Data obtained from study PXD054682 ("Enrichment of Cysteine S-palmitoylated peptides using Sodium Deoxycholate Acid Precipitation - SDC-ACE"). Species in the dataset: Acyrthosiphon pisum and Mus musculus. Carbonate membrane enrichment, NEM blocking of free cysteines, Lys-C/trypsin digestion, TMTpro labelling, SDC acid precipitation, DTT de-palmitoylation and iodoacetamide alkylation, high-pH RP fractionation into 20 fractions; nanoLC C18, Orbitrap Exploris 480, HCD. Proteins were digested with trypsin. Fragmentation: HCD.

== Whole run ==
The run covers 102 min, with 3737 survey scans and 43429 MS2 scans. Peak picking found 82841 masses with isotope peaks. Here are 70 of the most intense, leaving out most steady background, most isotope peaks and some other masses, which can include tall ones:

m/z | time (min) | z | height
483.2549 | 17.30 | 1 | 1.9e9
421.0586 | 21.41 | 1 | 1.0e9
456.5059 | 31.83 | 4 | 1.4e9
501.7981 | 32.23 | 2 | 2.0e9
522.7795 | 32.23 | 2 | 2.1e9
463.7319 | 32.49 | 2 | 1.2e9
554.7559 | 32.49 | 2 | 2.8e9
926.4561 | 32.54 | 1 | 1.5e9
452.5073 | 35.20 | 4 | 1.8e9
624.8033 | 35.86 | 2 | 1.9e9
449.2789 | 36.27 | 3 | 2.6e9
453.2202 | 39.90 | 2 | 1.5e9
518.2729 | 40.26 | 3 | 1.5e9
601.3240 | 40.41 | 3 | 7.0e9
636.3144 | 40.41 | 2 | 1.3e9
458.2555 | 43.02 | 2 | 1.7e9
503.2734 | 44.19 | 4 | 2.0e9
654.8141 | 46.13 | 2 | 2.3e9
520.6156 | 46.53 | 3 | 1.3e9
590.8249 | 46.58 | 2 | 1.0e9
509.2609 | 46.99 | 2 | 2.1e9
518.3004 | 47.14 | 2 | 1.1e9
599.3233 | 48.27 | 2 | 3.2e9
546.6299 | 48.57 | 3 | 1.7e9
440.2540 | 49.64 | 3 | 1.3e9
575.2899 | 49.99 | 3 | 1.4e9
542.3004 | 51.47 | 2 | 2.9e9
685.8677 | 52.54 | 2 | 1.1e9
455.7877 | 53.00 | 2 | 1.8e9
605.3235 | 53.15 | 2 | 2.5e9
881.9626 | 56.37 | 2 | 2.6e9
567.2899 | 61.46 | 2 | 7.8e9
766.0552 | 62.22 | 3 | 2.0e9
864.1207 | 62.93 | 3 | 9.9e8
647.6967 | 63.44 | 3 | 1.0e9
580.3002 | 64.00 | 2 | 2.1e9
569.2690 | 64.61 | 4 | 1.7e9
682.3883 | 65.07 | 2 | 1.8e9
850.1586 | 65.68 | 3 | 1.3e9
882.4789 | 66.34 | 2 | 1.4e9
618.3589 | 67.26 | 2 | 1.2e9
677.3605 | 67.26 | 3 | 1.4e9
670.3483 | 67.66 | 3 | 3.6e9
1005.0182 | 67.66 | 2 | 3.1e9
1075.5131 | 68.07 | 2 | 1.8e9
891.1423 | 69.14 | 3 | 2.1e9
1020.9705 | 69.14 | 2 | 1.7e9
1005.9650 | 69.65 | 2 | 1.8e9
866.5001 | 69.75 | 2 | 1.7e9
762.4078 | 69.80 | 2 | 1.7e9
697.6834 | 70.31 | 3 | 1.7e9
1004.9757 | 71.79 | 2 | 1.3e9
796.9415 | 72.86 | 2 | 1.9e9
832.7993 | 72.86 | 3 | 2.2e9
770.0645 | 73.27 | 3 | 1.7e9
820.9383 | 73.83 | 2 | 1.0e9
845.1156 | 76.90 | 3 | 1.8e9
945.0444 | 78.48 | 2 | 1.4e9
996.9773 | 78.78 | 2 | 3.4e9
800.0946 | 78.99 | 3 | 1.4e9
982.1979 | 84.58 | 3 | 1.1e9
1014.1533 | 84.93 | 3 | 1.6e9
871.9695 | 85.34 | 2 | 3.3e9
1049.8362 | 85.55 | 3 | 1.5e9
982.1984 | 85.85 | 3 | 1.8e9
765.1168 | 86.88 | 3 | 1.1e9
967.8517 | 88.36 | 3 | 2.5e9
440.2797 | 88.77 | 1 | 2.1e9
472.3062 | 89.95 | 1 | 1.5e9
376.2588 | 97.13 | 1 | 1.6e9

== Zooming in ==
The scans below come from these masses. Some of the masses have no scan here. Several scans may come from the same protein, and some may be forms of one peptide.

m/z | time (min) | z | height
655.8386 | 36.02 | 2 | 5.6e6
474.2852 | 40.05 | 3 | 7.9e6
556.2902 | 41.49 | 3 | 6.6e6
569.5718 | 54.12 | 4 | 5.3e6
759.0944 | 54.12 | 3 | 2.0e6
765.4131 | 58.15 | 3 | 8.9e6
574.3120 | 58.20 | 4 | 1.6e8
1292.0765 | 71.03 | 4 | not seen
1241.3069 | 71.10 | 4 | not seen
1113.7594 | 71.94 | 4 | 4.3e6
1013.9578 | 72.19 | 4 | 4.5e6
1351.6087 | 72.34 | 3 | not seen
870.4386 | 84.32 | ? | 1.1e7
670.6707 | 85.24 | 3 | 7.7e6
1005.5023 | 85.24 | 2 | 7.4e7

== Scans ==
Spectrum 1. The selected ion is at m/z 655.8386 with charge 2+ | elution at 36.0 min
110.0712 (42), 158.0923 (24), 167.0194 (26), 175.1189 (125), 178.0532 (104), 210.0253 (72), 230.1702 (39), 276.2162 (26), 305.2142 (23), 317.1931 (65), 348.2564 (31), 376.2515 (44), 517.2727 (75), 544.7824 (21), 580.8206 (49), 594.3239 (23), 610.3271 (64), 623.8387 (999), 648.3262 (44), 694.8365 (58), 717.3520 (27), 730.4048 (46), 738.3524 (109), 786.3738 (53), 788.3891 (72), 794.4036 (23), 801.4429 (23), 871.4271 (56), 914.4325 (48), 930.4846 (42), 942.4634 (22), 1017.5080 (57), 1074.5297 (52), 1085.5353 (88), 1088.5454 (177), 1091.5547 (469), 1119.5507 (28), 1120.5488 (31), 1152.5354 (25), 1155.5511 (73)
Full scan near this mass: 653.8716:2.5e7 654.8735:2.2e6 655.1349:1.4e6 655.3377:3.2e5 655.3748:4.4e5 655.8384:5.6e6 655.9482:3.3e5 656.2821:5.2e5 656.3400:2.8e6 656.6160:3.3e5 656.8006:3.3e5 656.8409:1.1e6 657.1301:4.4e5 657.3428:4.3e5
Peak assignments: 175.1189 is y1 +R; 317.1931 is y3 +AA; 517.2727 is y5 +AE; 717.3520 is y7 +AE; 788.3891 is y8 +A; 376.2515 is b1 +[TMTpro]-A; 594.3239 is b3 +M[Oxidation]A; 794.4036 is b5 +AE; 158.0923 is y1-NH3; 871.4271 is y9-CH4SO; 730.4048 is b5-CH4SO; 801.4429 is b6-CH4SO; 930.4846 is b7-CH4SO; 348.2564 is a1; 623.8387 is precursor-CH4SO++; 305.2142 is whole tag
Proposed peptide: [TMTpro]-AM[Oxidation]AAEAEAAR
Assignment confidence: probable, 90%
Not ruled out: none

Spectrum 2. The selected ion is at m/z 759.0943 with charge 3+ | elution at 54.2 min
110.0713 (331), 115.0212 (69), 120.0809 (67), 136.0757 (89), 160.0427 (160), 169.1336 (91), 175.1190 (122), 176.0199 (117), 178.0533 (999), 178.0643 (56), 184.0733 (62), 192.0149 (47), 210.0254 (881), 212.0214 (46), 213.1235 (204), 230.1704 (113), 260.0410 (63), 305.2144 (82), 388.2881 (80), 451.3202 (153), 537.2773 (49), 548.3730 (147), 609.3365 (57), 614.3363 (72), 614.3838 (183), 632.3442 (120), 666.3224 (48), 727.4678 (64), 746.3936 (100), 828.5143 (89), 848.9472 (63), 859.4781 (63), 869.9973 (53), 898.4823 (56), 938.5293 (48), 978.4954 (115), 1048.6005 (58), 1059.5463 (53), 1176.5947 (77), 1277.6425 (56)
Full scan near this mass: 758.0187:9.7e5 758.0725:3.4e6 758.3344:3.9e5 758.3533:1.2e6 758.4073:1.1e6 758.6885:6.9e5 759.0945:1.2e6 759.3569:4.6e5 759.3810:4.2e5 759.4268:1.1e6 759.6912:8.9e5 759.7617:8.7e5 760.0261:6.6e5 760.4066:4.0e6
Peak assignments: 451.3202 is y1 +K[TMTpro]; 614.3838 is y2 +Y; 727.4678 is y3 +I; 828.5143 is y4 +T; 1048.6005 is y6 +GY; 869.9973 is y9++ +EK[TMTpro]E; 938.5293 is y10++ +H; 537.2773 is b5; 666.3224 is b6 +E; 614.3363 is b8++ +K[TMTpro]E; 110.0713 is immonium H; 136.0757 is immonium Y; 305.2144 is whole tag
Proposed peptide: SALQHEK[TMTpro]EGYTIYK[TMTpro]
Assignment confidence: secure, 99%
Not ruled out: none

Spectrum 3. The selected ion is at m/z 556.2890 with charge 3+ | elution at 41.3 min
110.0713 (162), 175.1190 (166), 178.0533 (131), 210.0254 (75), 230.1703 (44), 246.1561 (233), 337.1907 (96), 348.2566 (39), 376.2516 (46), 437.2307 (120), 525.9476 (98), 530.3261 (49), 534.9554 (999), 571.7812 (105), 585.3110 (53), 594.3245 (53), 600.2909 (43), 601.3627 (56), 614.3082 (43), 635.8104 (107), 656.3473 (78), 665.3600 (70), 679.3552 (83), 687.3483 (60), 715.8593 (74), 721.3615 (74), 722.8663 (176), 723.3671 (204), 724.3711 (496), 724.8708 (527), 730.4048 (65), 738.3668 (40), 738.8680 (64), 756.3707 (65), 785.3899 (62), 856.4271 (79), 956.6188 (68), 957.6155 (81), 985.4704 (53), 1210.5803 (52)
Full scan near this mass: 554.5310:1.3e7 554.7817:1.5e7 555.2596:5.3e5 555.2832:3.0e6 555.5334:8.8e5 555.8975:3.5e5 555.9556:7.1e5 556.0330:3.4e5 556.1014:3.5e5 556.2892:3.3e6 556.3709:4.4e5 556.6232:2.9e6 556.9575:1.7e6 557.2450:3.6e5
Compared with scan 1, this peptide measures about 356.18 Da heavier. Shared peaks include scan 1's b1, b3 and y1.
Peak assignments: 175.1190 is y1 +R; 246.1561 is y2 +A; 337.1907 is y6++; 437.2307 is y8++ +AE; 376.2516 is b1 +[TMTpro]-A; 594.3245 is b3 +M[Oxidation]A; 665.3600 is b4 +A; 585.3110 is y5-NH3; 656.3473 is y6-NH3; 785.3899 is y7-NH3; 856.4271 is y8-NH3; 985.4704 is y9-NH3; 530.3261 is b3-CH4SO; 601.3627 is b4-CH4SO; 730.4048 is b5-CH4SO; 738.3668 is b12-NH3++; 348.2566 is a1; 534.9554 is precursor-CH4SO+++; 738.8680 is b12-NH3++ 13C
Proposed peptide: [TMTpro]-AM[Oxidation]AAEAEAAREAR
Assignment confidence: secure, 99%
Not ruled out: none

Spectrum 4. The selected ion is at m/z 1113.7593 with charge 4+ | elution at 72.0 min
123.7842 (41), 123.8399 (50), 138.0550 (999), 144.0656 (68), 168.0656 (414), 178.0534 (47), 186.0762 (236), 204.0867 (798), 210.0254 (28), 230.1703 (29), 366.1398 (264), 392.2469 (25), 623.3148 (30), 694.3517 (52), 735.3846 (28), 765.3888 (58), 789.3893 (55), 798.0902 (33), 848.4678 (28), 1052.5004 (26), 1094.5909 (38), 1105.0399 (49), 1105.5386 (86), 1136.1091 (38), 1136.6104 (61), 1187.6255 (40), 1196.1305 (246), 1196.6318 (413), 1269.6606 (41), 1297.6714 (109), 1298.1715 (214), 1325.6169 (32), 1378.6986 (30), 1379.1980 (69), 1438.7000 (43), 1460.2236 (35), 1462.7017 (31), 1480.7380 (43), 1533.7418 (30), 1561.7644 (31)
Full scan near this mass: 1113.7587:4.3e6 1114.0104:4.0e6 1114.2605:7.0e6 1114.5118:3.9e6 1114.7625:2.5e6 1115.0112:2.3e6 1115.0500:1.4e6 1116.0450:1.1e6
Peak assignments: none
Proposed peptide: not identified

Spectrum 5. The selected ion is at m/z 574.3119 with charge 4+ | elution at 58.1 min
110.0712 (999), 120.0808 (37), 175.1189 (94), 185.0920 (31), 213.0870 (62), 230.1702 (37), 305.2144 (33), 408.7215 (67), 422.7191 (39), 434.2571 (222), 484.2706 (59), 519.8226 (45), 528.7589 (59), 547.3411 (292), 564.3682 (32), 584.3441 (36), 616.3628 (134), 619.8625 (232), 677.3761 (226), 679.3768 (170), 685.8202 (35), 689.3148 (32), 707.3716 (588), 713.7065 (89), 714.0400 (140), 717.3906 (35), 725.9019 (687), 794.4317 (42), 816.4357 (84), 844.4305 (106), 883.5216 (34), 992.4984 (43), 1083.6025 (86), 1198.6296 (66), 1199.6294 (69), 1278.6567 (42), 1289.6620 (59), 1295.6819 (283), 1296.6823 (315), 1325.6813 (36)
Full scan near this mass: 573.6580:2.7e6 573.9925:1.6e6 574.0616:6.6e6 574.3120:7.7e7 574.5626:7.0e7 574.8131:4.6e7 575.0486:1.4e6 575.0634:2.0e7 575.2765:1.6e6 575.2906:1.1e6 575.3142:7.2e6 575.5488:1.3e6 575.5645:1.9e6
Peak assignments: 175.1189 is y1 +R; 519.8226 is y6++; 584.3441 is y7++ +E; 619.8625 is y8++ +A; 677.3761 is y9++ +D; 725.9019 is y10++ +P; 484.2706 is y10+++; 794.4317 is y11++ +H; 434.2571 is b1 +[TMTpro]-E; 547.3411 is b2 +L; 707.3716 is b3 +C[Carbamidomethyl]; 844.4305 is b4 +H; 422.7191 is b4++; 528.7589 is b6++ +PD; 685.8202 is b9++ +AEN; 717.3906 is y10-NH3++; 679.3768 is a3; 816.4357 is a4; 185.0920 is internal PD-CO; 213.0870 is internal PD; 110.0712 is immonium H; 120.0808 is immonium F; 305.2144 is whole tag
Proposed peptide: [TMTpro]-ELC[Carbamidomethyl]HPDAENAFK[TMTpro]VR
Assignment confidence: secure, 99%
Not ruled out: none

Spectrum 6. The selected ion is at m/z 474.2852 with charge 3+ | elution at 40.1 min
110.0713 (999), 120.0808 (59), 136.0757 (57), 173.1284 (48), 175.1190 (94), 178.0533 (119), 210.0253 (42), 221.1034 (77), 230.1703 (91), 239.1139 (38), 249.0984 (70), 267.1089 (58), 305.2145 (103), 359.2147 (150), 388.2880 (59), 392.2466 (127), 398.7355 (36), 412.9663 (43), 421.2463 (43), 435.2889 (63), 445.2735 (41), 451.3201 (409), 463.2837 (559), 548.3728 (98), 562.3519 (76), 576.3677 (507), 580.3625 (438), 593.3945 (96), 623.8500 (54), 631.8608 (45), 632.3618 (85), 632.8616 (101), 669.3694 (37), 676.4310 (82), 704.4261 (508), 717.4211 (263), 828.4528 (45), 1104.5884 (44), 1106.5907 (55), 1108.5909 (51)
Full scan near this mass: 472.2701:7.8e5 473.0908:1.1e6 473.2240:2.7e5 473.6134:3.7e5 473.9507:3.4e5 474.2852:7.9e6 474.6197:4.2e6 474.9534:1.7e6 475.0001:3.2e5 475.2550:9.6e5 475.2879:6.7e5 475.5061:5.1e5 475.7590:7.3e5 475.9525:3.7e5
Peak assignments: 451.3201 is y1 +K[TMTpro]; 580.3625 is y2 +E; 717.4211 is y3 +H; 359.2147 is y3++; 392.2466 is b1 +[TMTpro]-S; 463.2837 is b2 +A; 576.3677 is b3 +L; 704.4261 is b4 +Q; 421.2463 is b5++ +H; 562.3519 is y2-H2O; 828.4528 is y4-NH3; 445.2735 is b2-H2O; 435.2889 is a2; 548.3728 is a3; 676.4310 is a4; 239.1139 is internal HE-CO; 249.0984 is internal HE-H2O; 267.1089 is internal HE; 110.0713 is immonium H; 305.2145 is whole tag
Proposed peptide: [TMTpro]-SALQHEK[TMTpro]
Assignment confidence: secure, 99%
Not ruled out: none

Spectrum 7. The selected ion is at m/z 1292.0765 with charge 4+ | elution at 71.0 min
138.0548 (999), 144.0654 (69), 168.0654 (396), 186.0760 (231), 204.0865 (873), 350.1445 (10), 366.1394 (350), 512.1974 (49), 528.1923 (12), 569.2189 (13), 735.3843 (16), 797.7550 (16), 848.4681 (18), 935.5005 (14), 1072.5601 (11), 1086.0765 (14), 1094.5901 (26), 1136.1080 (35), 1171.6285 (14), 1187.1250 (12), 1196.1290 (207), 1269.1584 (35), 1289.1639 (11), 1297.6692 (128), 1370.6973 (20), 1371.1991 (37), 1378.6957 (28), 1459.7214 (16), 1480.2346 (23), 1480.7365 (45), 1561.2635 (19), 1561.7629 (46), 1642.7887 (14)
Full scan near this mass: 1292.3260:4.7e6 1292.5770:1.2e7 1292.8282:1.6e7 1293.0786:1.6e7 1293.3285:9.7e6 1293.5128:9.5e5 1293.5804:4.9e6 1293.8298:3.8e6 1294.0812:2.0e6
Peak assignments: 735.3843 is b4; 848.4681 is b5 +I; 935.5005 is b6 +S; 1072.5601 is b7 +H; 1171.6285 is b8 +V; 138.0548 is ox HexNAc fragment; 144.0654 is ox HexNAc fragment; 168.0654 is ox HexNAc-2H2O; 186.0760 is ox HexNAc-H2O; 204.0865 is ox HexNAc; 366.1394 is ox HexHexNAc; 512.1974 is ox HexHexNAcFuc; 528.1923 is ox Hex2HexNAc; 797.7550 is Y1+++; 1094.5901 is Y0++; 1196.1290 is Y1++; 1269.1584 is Y1+Fuc++; 1297.6692 is Y2++; 1370.6973 is Y2+Fuc++; 1378.6957 is Y3++; 1459.7214 is Y4++; 1371.1991 is Y2+Fuc++ 13C
Proposed peptide: [TMTpro]-EATEISHVLLC[Carbamidomethyl]NITQR carrying about 2977 Da of N-glycan of unsettled composition
Assignment confidence: probable, 90%
Not ruled out: none

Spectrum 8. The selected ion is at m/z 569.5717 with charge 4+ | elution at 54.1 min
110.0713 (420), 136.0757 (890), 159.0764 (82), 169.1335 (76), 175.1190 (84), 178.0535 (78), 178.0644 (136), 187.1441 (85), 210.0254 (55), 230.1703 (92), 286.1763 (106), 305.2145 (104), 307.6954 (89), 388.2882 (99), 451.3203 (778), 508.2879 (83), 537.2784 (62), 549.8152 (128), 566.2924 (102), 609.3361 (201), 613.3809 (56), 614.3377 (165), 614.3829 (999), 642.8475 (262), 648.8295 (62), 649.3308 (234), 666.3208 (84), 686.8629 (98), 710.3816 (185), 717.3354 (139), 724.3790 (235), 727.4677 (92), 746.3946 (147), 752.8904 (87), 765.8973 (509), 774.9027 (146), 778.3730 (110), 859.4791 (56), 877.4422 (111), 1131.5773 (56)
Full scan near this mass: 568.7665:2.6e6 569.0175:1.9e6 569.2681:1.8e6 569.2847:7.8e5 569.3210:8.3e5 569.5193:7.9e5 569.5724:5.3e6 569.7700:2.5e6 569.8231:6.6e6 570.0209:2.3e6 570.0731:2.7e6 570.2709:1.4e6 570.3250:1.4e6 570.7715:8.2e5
Same neutral mass as scan 2, at another charge and at about the same time. Recurring here: that scan's b5, b6, b8++, y1, y2 and y3.
Peak assignments: 451.3203 is y1 +K[TMTpro]; 614.3829 is y2 +Y; 307.6954 is y2++; 727.4677 is y3 +I; 159.0764 is b2 +SA; 537.2784 is b5 +LQH; 666.3208 is b6 +E; 549.8152 is b7++ +K[TMTpro]; 614.3377 is b8++ +E; 642.8475 is b9++ +G; 724.3790 is b10++ +Y; 774.9027 is b11++ +T; 765.8973 is b11-H2O++; 110.0713 is immonium H; 136.0757 is immonium Y; 305.2145 is whole tag
Proposed peptide: SALQHEK[TMTpro]EGYTIYK[TMTpro]
Assignment confidence: secure, 99%
Not ruled out: none

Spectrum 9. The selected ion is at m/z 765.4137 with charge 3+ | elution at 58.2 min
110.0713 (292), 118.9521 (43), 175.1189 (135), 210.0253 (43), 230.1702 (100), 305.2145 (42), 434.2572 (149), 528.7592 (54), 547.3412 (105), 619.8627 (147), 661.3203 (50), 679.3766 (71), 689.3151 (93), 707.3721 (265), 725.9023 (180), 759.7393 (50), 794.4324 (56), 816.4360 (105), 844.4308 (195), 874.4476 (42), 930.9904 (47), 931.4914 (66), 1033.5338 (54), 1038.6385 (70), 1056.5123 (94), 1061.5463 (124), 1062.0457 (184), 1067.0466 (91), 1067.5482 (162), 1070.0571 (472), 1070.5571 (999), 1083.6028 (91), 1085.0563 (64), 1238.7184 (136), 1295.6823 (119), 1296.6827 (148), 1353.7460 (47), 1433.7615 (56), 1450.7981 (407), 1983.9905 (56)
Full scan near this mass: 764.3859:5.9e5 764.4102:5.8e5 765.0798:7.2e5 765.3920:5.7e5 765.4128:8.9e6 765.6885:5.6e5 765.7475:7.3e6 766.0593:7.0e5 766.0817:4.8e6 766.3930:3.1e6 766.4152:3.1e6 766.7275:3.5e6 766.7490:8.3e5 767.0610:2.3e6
The same neutral mass as scan 5, in a different charge state and at about the same time. Shared peaks include that scan's b2, b3, b4, b6++, y1, y8++, y10++ and y11++.
Peak assignments: 175.1189 is y1 +R; 1038.6385 is y6; 1238.7184 is y8 +AE; 619.8627 is y8++; 1353.7460 is y9 +D; 1450.7981 is y10 +P; 725.9023 is y10++; 794.4324 is y11++ +H; 874.4476 is y12++ +C[Carbamidomethyl]; 930.9904 is y13++ +L; 434.2572 is b1 +[TMTpro]-E; 547.3412 is b2 +L; 707.3721 is b3 +C[Carbamidomethyl]; 844.4308 is b4 +H; 1056.5123 is b6 +PD; 528.7592 is b6++; 1433.7615 is y10-NH3; 679.3766 is a3; 816.4360 is a4; 759.7393 is precursor-NH3+++; 110.0713 is immonium H; 305.2145 is whole tag; 931.4914 is y13++ 13C
Proposed peptide: [TMTpro]-ELC[Carbamidomethyl]HPDAENAFK[TMTpro]VR
Assignment confidence: secure, 99%
Not ruled out: none

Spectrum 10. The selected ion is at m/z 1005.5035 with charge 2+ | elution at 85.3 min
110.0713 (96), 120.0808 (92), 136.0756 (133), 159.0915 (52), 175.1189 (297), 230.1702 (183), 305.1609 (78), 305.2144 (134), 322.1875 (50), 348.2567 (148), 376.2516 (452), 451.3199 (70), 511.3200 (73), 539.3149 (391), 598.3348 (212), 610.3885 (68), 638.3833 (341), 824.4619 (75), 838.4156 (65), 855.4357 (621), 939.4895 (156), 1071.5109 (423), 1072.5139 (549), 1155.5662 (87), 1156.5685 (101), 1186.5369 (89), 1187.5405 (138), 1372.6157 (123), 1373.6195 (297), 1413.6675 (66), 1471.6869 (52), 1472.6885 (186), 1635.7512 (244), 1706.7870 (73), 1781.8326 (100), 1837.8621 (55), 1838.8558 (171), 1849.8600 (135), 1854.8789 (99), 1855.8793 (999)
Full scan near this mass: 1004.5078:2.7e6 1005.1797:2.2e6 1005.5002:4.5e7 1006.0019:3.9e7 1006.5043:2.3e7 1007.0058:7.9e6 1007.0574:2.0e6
Peak assignments: 175.1189 is y1 +R; 322.1875 is y2 +F; 598.3348 is y4 +YL; 855.4357 is y6 +QE; 1071.5109 is y8 +TD; 1186.5369 is y9 +D; 1372.6157 is y10 +W; 1471.6869 is y11 +V; 376.2516 is b1 +[TMTpro]-A; 539.3149 is b2 +Y; 638.3833 is b3 +V; 824.4619 is b4 +W; 939.4895 is b5 +D; 1155.5662 is b7 +TD; 305.1609 is y2-NH3; 838.4156 is y6-NH3; 348.2567 is a1; 511.3200 is a2; 610.3885 is a3; 120.0808 is immonium F; 136.0756 is immonium Y; 159.0915 is immonium W; 305.2144 is whole tag; 1072.5139 is y8 13C; 1156.5685 is b7 13C
Proposed peptide: [TMTpro]-AYVWDTDQEYLFR
Assignment confidence: secure, 99%
Not ruled out: none

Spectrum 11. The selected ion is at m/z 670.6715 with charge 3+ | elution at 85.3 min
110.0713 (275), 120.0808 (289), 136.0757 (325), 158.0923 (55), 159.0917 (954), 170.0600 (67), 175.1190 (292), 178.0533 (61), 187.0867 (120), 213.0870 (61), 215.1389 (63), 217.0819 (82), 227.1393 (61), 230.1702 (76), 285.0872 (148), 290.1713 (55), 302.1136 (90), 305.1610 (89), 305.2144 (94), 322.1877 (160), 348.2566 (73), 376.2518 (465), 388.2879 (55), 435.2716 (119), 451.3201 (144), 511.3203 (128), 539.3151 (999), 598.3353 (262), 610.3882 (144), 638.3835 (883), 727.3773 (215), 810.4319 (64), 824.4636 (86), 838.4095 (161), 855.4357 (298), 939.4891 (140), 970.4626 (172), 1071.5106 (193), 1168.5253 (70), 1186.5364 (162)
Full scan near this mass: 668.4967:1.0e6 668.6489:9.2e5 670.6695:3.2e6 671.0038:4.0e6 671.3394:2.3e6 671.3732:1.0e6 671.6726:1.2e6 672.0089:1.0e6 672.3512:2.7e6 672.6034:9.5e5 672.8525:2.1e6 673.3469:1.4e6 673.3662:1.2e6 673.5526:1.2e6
Same neutral mass as scan 10, in a different charge state and at about the same time. Shared peaks include scan 10's b4, b5, y1, y2, y4, y6, y8 and y9.
Peak assignments: 175.1190 is y1 +R; 322.1877 is y2 +F; 435.2716 is y3 +L; 598.3353 is y4 +Y; 727.3773 is y5 +E; 855.4357 is y6 +Q; 970.4626 is y7 +D; 1071.5106 is y8 +T; 1186.5364 is y9 +D; 376.2518 is b1 +[TMTpro]-A; 539.3151 is b2 +Y; 638.3835 is b3 +V; 824.4636 is b4 +W; 939.4891 is b5 +D; 158.0923 is y1-NH3; 305.1610 is y2-NH3; 838.4095 is y6-NH3; 1168.5253 is y9-H2O; 348.2566 is a1; 511.3203 is a2; 610.3882 is a3; 217.0819 is internal DT; 302.1136 is internal WD; 120.0808 is immonium F; 136.0757 is immonium Y; 159.0917 is immonium W; 305.2144 is whole tag
Proposed peptide: [TMTpro]-AYVWDTDQEYLFR
Assignment confidence: secure, 99%
Not ruled out: none

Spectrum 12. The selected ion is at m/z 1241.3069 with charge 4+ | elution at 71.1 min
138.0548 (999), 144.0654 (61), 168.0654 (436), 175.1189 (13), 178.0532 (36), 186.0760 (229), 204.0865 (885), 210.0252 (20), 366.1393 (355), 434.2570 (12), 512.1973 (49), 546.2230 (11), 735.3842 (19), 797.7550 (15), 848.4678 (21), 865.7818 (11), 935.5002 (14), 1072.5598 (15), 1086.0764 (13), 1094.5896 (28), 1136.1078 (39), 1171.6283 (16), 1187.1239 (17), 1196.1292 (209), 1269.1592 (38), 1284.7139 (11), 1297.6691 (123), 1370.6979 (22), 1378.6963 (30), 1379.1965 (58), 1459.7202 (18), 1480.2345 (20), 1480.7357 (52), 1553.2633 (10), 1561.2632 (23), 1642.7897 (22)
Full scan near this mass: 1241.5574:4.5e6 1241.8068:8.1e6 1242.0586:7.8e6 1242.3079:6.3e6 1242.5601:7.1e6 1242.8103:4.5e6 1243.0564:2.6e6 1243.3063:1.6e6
Peak assignments: 175.1189 is y1 +R; 434.2570 is b1 +[TMTpro]-E; 735.3842 is b4 +ATE; 848.4678 is b5 +I; 935.5002 is b6 +S; 1072.5598 is b7 +H; 1171.6283 is b8 +V; 1284.7139 is b9 +L; 138.0548 is ox HexNAc fragment; 144.0654 is ox HexNAc fragment; 168.0654 is ox HexNAc-2H2O; 186.0760 is ox HexNAc-H2O; 204.0865 is ox HexNAc; 366.1393 is ox HexHexNAc; 512.1973 is ox HexHexNAcFuc; 797.7550 is Y1+++; 1094.5896 is Y0++; 1196.1292 is Y1++; 1269.1592 is Y1+Fuc++; 1297.6691 is Y2++; 1370.6979 is Y2+Fuc++; 1378.6963 is Y3++; 1459.7202 is Y4++; 1379.1965 is Y3++ 13C
Proposed peptide: [TMTpro]-EATEISHVLLC[Carbamidomethyl]NITQR plus an N-glycan near 2774 Da; its composition is open
Assignment confidence: probable, 90%
Not ruled out: none

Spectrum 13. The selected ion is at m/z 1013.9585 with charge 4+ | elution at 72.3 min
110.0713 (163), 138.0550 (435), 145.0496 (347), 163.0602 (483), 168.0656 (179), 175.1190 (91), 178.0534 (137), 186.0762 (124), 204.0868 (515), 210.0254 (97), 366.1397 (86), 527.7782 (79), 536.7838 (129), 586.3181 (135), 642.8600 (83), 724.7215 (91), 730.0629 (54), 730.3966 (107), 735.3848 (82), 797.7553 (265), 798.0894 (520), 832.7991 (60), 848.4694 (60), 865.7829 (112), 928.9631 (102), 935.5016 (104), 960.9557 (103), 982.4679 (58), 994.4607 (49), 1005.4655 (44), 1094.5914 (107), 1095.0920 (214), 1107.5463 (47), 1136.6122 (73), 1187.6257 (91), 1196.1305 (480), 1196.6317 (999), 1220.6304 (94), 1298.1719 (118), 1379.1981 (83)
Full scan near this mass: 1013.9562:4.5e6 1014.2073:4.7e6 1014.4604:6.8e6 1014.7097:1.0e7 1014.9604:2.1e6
Peak assignments: 175.1190 is y1 +R; 735.3848 is b4; 848.4694 is b5 +I; 935.5016 is b6 +S; 536.7838 is b7++ +H; 586.3181 is b8++ +V; 642.8600 is b9++ +L; 527.7782 is b7-H2O++; 138.0550 is ox HexNAc fragment; 168.0656 is ox HexNAc-2H2O; 186.0762 is ox HexNAc-H2O; 204.0868 is ox HexNAc; 366.1397 is ox HexHexNAc; 730.0629 is Y0+++; 797.7553 is Y1+++; 1094.5914 is Y0++; 1196.1305 is Y1++; 110.0713 is immonium H; 730.3966 is Y0+++ 13C; 798.0894 is Y1+++ 13C; 1095.0920 is Y0++ 13C; 1196.6317 is Y1++ 13C
Proposed peptide: [TMTpro]-EATEISHVLLC[Carbamidomethyl]N[Glycan:HexNAc2Hex9]ITQR
Assignment confidence: probable, 90%
Not ruled out: none

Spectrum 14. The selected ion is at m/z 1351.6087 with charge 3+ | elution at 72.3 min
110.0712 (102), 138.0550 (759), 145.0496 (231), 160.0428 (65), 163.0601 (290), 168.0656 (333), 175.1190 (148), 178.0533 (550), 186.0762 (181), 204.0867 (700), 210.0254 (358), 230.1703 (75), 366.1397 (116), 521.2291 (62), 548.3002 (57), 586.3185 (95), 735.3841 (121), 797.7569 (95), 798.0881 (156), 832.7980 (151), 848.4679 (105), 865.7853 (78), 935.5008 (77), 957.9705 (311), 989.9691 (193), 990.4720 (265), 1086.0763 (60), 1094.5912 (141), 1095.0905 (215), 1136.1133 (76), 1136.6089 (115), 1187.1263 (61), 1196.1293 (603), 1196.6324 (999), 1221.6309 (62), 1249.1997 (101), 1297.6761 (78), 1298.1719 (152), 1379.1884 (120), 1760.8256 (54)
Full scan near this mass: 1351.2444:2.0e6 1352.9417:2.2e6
Peak assignments: 175.1190 is y1 +R; 735.3841 is b4; 848.4679 is b5 +I; 935.5008 is b6 +S; 586.3185 is b8++ +HV; 138.0550 is ox HexNAc fragment; 168.0656 is ox HexNAc-2H2O; 186.0762 is ox HexNAc-H2O; 204.0867 is ox HexNAc; 366.1397 is ox HexHexNAc; 797.7569 is Y1+++; 1094.5912 is Y0++; 1196.1293 is Y1++; 1297.6761 is Y2++; 110.0712 is immonium H; 798.0881 is Y1+++ 13C; 1095.0905 is Y0++ 13C; 1196.6324 is Y1++ 13C; 1298.1719 is Y2++ 13C
Proposed peptide: [TMTpro]-EATEISHVLLC[Carbamidomethyl]N[Glycan:HexNAc2Hex9]ITQR
Assignment confidence: probable, 90%
Not ruled out: none

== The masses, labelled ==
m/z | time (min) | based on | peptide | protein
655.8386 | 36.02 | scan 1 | [TMTpro]-AM[Oxidation]AAEAEAAR | Stom
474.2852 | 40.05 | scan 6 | [TMTpro]-SALQHEK[TMTpro] | Cluh
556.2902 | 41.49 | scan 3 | [TMTpro]-AM[Oxidation]AAEAEAAREAR | Stom
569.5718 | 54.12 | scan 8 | SALQHEK[TMTpro]EGYTIYK[TMTpro] | Cluh
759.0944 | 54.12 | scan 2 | SALQHEK[TMTpro]EGYTIYK[TMTpro] | Cluh
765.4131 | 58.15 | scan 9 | [TMTpro]-ELC[Carbamidomethyl]HPDAENAFK[TMTpro]VR | Cltrn
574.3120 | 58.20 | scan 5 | [TMTpro]-ELC[Carbamidomethyl]HPDAENAFK[TMTpro]VR | Cltrn
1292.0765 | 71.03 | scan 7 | [TMTpro]-EATEISHVLLC[Carbamidomethyl]NITQR carrying about 2977 Da of N-glycan of unsettled composition | Cltrn
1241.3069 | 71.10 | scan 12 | [TMTpro]-EATEISHVLLC[Carbamidomethyl]NITQR, glycosylated (about 2774 Da of glycan, composition uncertain) | Cltrn
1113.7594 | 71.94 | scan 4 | unlabelled | -
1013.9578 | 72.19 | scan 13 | [TMTpro]-EATEISHVLLC[Carbamidomethyl]N[Glycan:HexNAc2Hex9]ITQR | Cltrn
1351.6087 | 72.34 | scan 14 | [TMTpro]-EATEISHVLLC[Carbamidomethyl]N[Glycan:HexNAc2Hex9]ITQR | Cltrn
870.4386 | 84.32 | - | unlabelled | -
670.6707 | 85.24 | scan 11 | [TMTpro]-AYVWDTDQEYLFR | Cltrn
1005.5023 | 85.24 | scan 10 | [TMTpro]-AYVWDTDQEYLFR | Cltrn

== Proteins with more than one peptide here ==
- Scans 1 and 3: 2 peptides of Stomatin (Stom, P54116). These scans cover residues 206-218 of its 284 residues.
- Scans 2, 6 and 8: 2 peptides of Clustered mitochondria protein homolog (Cluh, Q5SW19). These scans cover residues 1166-1179 of its 1315 residues.
- Scans 5, 7, 9, 10, 11, 12, 13 and 14: 3 peptides of Collectrin (Cltrn, Q9ESG4). These scans cover residues 15-28, 39-51 and 65-80 of its 222 residues.